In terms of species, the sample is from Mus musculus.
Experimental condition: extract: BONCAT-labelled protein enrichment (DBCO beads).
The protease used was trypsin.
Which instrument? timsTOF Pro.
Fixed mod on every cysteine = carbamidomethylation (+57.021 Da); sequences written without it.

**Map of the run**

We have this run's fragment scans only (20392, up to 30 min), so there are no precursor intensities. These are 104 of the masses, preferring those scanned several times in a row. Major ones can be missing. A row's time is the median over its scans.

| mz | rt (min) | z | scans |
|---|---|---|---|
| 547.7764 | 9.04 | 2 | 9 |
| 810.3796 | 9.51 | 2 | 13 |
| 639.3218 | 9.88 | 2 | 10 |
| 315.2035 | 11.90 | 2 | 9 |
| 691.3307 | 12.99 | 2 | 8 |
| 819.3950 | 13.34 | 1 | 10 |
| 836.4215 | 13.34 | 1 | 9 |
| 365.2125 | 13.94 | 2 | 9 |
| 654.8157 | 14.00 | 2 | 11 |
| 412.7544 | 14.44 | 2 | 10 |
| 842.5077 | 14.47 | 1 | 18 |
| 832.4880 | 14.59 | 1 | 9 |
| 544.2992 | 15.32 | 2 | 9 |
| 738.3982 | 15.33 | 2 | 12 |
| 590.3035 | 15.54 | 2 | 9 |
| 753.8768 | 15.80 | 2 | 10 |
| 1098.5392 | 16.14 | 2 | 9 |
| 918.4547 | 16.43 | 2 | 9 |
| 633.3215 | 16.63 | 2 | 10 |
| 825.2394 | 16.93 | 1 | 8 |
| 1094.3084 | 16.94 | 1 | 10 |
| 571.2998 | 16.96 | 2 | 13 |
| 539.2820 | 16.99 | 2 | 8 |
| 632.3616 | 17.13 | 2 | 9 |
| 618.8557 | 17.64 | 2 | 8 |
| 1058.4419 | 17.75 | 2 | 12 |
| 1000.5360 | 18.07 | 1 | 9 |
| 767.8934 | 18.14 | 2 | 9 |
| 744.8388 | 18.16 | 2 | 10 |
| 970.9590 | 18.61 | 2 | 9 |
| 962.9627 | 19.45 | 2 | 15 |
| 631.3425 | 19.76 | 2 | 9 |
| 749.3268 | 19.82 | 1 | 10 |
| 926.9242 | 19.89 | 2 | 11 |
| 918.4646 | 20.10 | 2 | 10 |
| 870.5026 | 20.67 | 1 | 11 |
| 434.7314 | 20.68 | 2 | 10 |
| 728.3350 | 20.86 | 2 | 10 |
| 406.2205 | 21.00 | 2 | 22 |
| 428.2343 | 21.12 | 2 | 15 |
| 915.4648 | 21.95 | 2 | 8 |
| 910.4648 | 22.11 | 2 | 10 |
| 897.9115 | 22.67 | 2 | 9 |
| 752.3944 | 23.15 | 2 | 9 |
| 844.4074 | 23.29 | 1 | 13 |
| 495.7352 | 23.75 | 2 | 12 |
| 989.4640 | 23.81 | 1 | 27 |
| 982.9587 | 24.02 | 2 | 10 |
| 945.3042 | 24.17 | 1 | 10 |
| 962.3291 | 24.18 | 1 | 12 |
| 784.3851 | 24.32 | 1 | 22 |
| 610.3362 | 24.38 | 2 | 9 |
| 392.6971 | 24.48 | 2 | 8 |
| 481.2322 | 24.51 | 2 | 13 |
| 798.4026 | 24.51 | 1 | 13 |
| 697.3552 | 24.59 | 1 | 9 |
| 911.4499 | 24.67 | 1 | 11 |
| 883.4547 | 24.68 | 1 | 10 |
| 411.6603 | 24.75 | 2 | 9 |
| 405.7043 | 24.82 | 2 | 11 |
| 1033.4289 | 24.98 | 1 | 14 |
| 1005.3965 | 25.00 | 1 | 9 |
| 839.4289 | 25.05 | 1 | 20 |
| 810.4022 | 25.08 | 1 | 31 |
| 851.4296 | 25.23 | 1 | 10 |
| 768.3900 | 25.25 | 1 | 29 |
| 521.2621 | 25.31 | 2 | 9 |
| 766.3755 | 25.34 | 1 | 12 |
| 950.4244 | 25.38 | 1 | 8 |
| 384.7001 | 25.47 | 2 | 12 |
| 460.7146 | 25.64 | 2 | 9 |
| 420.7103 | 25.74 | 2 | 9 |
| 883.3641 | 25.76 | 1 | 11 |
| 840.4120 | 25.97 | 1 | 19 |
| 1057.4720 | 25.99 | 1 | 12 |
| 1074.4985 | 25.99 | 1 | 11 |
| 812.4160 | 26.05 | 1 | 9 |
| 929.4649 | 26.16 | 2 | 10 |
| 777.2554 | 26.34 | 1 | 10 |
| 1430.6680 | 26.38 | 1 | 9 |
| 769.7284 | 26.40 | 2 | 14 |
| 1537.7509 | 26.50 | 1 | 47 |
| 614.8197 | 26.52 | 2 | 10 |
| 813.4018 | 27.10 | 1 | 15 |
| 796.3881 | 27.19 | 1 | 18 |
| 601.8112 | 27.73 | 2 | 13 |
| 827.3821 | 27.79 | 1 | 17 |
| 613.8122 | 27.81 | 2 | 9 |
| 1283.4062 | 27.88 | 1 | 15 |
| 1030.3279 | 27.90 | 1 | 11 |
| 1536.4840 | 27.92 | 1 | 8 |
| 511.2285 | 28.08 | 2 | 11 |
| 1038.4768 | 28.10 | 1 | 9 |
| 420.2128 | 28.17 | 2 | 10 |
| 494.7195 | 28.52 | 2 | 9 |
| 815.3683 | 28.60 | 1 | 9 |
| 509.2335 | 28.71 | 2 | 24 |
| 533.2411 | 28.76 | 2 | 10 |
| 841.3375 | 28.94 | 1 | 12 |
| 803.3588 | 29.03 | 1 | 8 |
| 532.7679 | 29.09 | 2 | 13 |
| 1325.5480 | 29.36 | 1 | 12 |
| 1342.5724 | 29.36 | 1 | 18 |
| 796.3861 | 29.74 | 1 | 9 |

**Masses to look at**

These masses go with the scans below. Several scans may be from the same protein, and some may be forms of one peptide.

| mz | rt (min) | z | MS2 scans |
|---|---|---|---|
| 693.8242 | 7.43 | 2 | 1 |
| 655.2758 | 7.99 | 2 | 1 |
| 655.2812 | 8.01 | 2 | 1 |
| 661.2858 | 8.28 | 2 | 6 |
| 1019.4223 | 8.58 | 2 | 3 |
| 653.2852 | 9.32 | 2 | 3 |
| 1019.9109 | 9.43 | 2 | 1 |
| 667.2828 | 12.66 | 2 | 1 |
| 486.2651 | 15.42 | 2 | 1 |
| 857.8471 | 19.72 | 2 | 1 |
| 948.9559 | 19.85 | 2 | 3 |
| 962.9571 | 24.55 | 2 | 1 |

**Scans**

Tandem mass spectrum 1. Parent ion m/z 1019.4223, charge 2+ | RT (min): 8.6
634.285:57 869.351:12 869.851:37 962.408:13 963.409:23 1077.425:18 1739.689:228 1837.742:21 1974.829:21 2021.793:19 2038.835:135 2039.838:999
Ranked matches:
  NSVPTSQCSDPCAPNEM[+15.9949]K (60%)
  anything else (40%)
Source protein: Metabotropic glutamate receptor 3 (Grm3, Q9QYS2), if the peptide is right
Fragment assignments: y5 = 634.285, y15^2+ = 869.351, y8 = 962.408, y9 = 1077.425

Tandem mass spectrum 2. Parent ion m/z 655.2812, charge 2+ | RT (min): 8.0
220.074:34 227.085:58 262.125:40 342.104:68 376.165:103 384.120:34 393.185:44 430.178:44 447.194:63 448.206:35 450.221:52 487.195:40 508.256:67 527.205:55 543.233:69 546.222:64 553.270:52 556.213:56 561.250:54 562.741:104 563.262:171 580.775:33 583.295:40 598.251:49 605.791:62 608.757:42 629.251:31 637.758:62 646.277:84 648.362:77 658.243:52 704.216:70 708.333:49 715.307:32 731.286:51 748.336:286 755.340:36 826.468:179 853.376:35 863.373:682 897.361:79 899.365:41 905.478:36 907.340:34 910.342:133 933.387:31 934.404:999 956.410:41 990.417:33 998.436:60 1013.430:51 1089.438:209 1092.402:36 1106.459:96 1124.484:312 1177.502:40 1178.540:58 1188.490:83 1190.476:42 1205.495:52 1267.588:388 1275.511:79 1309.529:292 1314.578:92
Ranked matches:
  NAW[+3.9949]ADNANACAK (90%)
Source protein: Phosphatidylinositol-3-phosphatase SAC1 (Sacm1l, Q9EP69)
Fragment assignments: b3 = 376.165, b4-17 = 430.178, b4 = 447.194, y10^2+ = 562.741, y5 = 563.262, y11^2+ = 598.251, p-18^2+ = 646.277, y7 = 748.336, y8 = 863.373, y9 = 934.404, b10 = 1092.402, y10-18 = 1106.459, y10 = 1124.484, y11-18 = 1177.502

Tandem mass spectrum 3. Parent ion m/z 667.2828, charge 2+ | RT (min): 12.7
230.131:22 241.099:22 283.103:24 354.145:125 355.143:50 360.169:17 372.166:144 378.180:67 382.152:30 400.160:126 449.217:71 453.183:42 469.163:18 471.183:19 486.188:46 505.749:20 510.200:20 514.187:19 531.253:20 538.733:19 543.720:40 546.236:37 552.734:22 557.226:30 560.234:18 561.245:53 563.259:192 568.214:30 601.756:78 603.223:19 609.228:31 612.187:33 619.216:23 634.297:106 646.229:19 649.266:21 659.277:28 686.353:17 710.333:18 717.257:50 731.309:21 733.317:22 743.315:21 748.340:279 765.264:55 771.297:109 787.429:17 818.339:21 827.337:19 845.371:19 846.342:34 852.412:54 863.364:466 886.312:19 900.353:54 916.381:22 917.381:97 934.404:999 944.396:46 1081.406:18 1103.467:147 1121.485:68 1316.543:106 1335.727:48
Relative to scan 2, the neutral mass is about 24.00 Da heavier. Recurring here: that scan's y5, y7, y8 and y9. Moved by the same mass: scan 2's b3 to 400.160.
Ranked matches:
  [+27.9949]-NAWADNANACAK (85%)
  anything else (15%)
Source protein: Phosphatidylinositol-3-phosphatase SAC1 (Sacm1l, Q9EP69)
Fragment assignments: y3-18 = 360.169, a3 = 372.166, y3 = 378.180, b3-18 = 382.152, b3 = 400.160, y4 = 449.217, b4-18 = 453.183, y5-17 = 546.236, y5 = 563.259, b5-18 = 568.214, y6 = 634.297, y7-17 = 731.309, a7 = 743.315, y7 = 748.340, b7 = 771.297, y8-17 = 846.342, y8 = 863.364, y9-17 = 917.381, y9 = 934.404

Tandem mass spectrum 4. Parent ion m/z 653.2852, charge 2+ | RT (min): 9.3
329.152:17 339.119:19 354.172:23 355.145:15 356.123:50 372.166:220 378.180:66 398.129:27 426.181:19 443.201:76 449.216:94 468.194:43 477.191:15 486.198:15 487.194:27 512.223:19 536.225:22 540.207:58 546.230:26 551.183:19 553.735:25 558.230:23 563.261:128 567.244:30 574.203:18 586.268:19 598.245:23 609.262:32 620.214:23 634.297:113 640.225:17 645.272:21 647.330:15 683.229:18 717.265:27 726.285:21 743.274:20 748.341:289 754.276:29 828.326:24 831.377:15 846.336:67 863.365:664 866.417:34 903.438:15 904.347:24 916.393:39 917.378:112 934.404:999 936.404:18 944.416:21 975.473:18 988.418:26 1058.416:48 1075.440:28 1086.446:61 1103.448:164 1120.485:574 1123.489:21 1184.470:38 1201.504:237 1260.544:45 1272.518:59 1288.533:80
Compared with scan 2, the neutral mass is about 3.99 Da lighter. The peaks in common include that scan's y5, y7, y8 and y9. Moved by the same mass: scan 2's b3 to 372.166, b4 to 443.201, y10 to 1120.485.
Ranked matches:
  NAWADNANACAK (99%)
Source protein: Phosphatidylinositol-3-phosphatase SAC1 (Sacm1l, Q9EP69)
Fragment assignments: b3 = 372.166, y3 = 378.180, b4-17 = 426.181, b4 = 443.201, y4 = 449.216, internal WADN = 487.194, y5-17 = 546.230, b5 = 558.230, y5 = 563.261, y6 = 634.297, b7-17 = 726.285, y7 = 748.341, y8-17 = 846.336, y8 = 863.365, y9-18 = 916.393, y9-17 = 917.378, y9 = 934.404, y10-17 = 1103.448, y10 = 1120.485

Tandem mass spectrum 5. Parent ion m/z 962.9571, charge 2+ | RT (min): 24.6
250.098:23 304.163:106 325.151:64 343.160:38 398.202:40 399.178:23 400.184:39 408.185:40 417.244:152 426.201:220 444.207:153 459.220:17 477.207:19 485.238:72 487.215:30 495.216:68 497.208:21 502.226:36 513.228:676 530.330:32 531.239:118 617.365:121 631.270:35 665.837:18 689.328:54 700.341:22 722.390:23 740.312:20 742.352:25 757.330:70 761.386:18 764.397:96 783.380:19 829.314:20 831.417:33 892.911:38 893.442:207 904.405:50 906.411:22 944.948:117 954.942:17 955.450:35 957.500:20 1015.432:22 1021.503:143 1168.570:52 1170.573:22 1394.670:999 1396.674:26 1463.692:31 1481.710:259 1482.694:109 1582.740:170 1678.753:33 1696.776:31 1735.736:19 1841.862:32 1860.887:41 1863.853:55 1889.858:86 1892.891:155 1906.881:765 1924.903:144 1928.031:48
Ranked matches:
  [+27.9949]-LSNTSPEFQEM[+15.9949]SLLER (75%)
  LS[+27.9949]NTSPEFQEM[+15.9949]SLLER (10%)
  anything else (15%)
Positional isomers that this scan does not fully resolve.
Source protein: Phosphatidylinositol-3-phosphatase SAC1 (Sacm1l, Q9EP69)
Fragment assignments (best match): y2 = 304.163, b3-18 = 325.151, b3 = 343.160, internal NTSP = 400.184, y3 = 417.244, b4-18 = 426.201, b4 = 444.207, internal PEFQ = 502.226, b5-18 = 513.228, y4 = 530.330, b5 = 531.239, y5 = 617.365, internal PEFQE = 631.270, y11-17^2+ = 689.328, b7-17 = 740.312, b7 = 757.330, y6 = 764.397, y7 = 893.442, b8 = 904.405, y8-64 = 957.500, b9-17 = 1015.432, y8 = 1021.503, y9 = 1168.570, y11 = 1394.670, y12-18 = 1463.692, y12 = 1481.710, y13 = 1582.740, y14-18 = 1678.753, y14 = 1696.776, p = 1924.903

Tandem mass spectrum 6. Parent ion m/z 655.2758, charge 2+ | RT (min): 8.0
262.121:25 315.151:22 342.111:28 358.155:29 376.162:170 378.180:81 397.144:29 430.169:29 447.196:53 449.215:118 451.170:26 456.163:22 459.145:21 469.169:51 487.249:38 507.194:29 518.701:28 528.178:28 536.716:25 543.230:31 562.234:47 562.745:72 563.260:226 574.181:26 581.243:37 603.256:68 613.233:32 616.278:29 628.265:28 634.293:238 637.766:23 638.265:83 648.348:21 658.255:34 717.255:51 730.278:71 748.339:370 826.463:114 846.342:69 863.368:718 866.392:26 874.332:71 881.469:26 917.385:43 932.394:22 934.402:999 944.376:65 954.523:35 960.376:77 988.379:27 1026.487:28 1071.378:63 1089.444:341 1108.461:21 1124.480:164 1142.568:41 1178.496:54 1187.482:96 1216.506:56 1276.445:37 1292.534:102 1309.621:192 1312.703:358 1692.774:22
Same precursor as scan 2 and at about the same time. Shared peaks include scan 2's b3, b4, y5, y7, y8, y9, y10 and y10^2+.
Ranked matches:
  NAW[+3.9949]ADNANACAK (90%)
Source protein: Phosphatidylinositol-3-phosphatase SAC1 (Sacm1l, Q9EP69)
Fragment assignments: b3-18 = 358.155, b3 = 376.162, y3 = 378.180, b4-17 = 430.169, b4 = 447.196, y4 = 449.215, b5 = 562.234, y10^2+ = 562.745, y5 = 563.260, y6 = 634.293, b6-18 = 658.255, b7-17 = 730.278, y7 = 748.339, y8-17 = 846.342, y8 = 863.368, y9-17 = 917.385, b9 = 932.394, y9 = 934.402, y10 = 1124.480, y11-17 = 1178.496

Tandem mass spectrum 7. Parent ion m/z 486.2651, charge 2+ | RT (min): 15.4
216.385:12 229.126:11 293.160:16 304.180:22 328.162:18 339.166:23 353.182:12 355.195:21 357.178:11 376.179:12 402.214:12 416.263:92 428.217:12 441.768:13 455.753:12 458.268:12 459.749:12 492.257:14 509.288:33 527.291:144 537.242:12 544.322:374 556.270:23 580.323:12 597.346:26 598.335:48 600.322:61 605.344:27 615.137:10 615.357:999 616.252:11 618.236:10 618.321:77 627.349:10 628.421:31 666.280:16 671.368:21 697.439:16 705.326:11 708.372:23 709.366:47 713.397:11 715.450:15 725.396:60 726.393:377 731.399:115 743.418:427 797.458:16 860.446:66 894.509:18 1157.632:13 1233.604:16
Ranked matches:
  [+27.9949]-SLQAQLQR (80%)
  S[+27.9949]LQAQLQR (5%)
  anything else (15%)
Positional isomers that this scan does not fully resolve.
Source protein: Phosphatidylinositol-3-phosphatase SAC1 (Sacm1l, Q9EP69)
Fragment assignments (best match): internal QAQ = 328.162, b3-18 = 339.166, b3 = 357.178, y3 = 416.263, b4 = 428.217, y4-17 = 527.291, y4 = 544.322, b5 = 556.270, y5-17 = 598.335, y5 = 615.357, y6-17 = 726.393, y6 = 743.418

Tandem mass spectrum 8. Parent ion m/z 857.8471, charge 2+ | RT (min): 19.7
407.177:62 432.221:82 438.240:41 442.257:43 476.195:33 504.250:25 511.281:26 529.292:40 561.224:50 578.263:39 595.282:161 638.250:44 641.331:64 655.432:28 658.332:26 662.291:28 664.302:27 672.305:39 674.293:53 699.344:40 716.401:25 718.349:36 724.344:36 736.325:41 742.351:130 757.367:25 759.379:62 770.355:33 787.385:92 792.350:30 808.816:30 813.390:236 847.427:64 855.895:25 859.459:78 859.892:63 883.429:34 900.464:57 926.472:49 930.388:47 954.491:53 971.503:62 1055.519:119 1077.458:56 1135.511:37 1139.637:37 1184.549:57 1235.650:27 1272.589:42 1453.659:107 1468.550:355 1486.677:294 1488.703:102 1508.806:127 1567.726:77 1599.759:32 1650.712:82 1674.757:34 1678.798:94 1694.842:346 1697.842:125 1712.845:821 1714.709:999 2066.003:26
Ranked matches:
  VFCCAFEESM[+15.9949]FGSK (90%)
Source protein: Gamma-aminobutyric acid type B receptor subunit 2 (Gabbr2, Q80T41)
Fragment assignments: b3 = 407.177, y4 = 438.240, b5 = 638.250, y6 = 672.305, y8 = 930.388, y9 = 1077.458, y12 = 1468.550, p = 1714.709
Further peaks fit a co-eluting peptide: LITNSEEIAFYNGNK (2+, m/z 856.93): y4 = 432.221, y5 = 595.282, y6 = 742.351, b7 = 787.385, y7 = 813.390, y8 = 926.472, b9 = 971.503, y9 = 1055.519

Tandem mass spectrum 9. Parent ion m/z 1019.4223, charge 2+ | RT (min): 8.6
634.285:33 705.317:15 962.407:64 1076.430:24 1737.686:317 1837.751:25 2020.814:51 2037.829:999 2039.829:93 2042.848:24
Ranked matches:
  NSVPTSQCSDPCAPNEM[+15.9949]K (60%)
  anything else (40%)
Source protein: Metabotropic glutamate receptor 3 (Grm3, Q9QYS2), if the peptide is right
Fragment assignments: y5 = 634.285, y6 = 705.317, y8 = 962.407, b10 = 1076.430, y15 = 1737.686, p = 2037.829

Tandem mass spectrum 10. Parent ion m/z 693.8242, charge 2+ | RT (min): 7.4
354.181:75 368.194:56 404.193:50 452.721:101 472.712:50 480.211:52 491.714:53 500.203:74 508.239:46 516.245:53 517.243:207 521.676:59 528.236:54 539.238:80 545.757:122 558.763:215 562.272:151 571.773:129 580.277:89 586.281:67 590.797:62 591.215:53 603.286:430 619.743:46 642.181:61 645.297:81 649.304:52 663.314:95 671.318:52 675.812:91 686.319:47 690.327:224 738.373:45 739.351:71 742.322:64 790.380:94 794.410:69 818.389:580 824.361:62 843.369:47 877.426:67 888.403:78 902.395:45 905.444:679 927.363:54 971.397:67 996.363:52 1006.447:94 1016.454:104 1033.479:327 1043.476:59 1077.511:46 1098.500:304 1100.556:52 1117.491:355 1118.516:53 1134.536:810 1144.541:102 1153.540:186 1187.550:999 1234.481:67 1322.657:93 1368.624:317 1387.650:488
Ranked matches:
  GGYRQQQSQTAY (99%)
Source protein: Eukaryotic translation initiation factor 3 subunit C (Eif3c, Q8R1B4)
Fragment assignments: b9-18^2+ = 508.239, b9^2+ = 517.243, b10-18^2+ = 558.763, b5 = 562.272, b11^2+ = 603.286, b6 = 690.327, b7 = 818.389, b9-17 = 1016.454, b9 = 1033.479, b10-17 = 1117.491, b10 = 1134.536, b11-18 = 1187.550

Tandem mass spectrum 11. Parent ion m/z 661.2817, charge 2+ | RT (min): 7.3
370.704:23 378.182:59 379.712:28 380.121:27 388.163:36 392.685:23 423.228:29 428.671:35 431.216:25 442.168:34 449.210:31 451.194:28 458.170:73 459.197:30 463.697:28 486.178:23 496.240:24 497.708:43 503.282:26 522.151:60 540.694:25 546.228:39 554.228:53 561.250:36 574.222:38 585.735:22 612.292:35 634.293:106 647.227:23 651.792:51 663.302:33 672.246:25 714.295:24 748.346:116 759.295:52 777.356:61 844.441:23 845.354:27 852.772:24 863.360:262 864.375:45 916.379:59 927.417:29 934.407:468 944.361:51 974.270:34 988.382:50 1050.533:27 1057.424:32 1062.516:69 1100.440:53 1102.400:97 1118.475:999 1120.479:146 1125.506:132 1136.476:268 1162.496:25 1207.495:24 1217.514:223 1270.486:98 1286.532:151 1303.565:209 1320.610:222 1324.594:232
Against scan 4, this peptide measures about 15.99 Da heavier. The peaks in common include scan 4's y3, y4, y6, y7, y8 and y9. Shifted by that mass: scan 4's b3 to 388.163, b4 to 459.197, b5 to 574.222, y10 to 1136.476.
Ranked matches:
  NAW[+15.9949]ADNANACAK (70%)
  anything else (30%)
Source protein: Phosphatidylinositol-3-phosphatase SAC1 (Sacm1l, Q9EP69), if the peptide is right
Fragment assignments: y3 = 378.182, b3 = 388.163, b4-17 = 442.168, y4 = 449.210, b4 = 459.197, y5-17 = 546.228, b5 = 574.222, y6 = 634.293, y7 = 748.346, b7 = 759.295, y8-18 = 845.354, y8 = 863.360, y9-18 = 916.379, y9 = 934.407, y10-18 = 1118.475, y10 = 1136.476, y11 = 1207.495

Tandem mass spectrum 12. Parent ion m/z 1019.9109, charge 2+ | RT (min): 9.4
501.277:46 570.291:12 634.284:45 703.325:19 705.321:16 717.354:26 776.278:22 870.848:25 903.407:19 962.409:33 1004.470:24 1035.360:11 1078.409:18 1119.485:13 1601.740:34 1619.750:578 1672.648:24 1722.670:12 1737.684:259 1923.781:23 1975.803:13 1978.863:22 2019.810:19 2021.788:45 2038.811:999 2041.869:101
Ranked matches:
  N[+0.9840]SVPTSQCSDPCAPNEM[+15.9949]K (65%)
  NSVPTSQCSDPCAPNEM[+15.9949]K selected as M+1 (15%)
  N[+0.9840]SVPTSQCSDPCAP[+15.9949]NEMK (5%)
Source protein: Metabotropic glutamate receptor 3 (Grm3, Q9QYS2)
Fragment assignments (best match): y5 = 634.284, y6 = 705.321, y8 = 962.409, y15 = 1737.684, y17 = 1923.781, p = 2038.811

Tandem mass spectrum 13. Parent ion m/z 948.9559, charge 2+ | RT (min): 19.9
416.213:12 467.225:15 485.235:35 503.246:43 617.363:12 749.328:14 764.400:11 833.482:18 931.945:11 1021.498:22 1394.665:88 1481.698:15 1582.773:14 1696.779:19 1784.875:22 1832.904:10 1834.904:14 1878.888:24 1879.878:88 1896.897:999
Ranked matches:
  LSNTSPEFQEM[+15.9949]SLLER (90%)
Source protein: Phosphatidylinositol-3-phosphatase SAC1 (Sacm1l, Q9EP69)
Fragment assignments: b4 = 416.213, b5-18 = 485.235, b5 = 503.246, y5 = 617.363, y6 = 764.400, y8 = 1021.498, y11 = 1394.665, y12 = 1481.698, y14 = 1696.779, p = 1896.897

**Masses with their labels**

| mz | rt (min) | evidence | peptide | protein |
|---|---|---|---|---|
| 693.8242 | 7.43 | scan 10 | GGYRQQQSQTAY | Eif3c |
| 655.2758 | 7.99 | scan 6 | NAW[+3.9949]ADNANACAK | Sacm1l |
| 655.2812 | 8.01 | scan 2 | NAW[+3.9949]ADNANACAK | Sacm1l |
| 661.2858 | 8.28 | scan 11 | NAW[+15.9949]ADNANACAK (uncertain) | Sacm1l, if the peptide is right |
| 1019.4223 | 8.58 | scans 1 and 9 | NSVPTSQCSDPCAPNEM[+15.9949]K (uncertain) | Grm3, if the peptide is right |
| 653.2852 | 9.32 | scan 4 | NAWADNANACAK | Sacm1l |
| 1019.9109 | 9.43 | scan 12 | N[+0.9840]SVPTSQCSDPCAPNEM[+15.9949]K (modification uncertain) | Grm3 |
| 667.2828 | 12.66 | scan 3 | [+27.9949]-NAWADNANACAK | Sacm1l |
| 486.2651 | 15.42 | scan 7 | [+27.9949]-SLQAQLQR (site uncertain) | Sacm1l |
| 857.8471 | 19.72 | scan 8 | VFCCAFEESM[+15.9949]FGSK | Gabbr2 |
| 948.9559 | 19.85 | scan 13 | LSNTSPEFQEM[+15.9949]SLLER | Sacm1l |
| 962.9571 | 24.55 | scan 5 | [+27.9949]-LSNTSPEFQEM[+15.9949]SLLER (site uncertain) | Sacm1l |

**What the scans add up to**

- Scans 2, 3, 4, 5, 6, 7 and 13: 3 peptides of Phosphatidylinositol-3-phosphatase SAC1 (Sacm1l, Q9EP69). These scans cover residues 146-161, 407-414 and 436-447 of its 587 residues. Scan 11 may belong here too.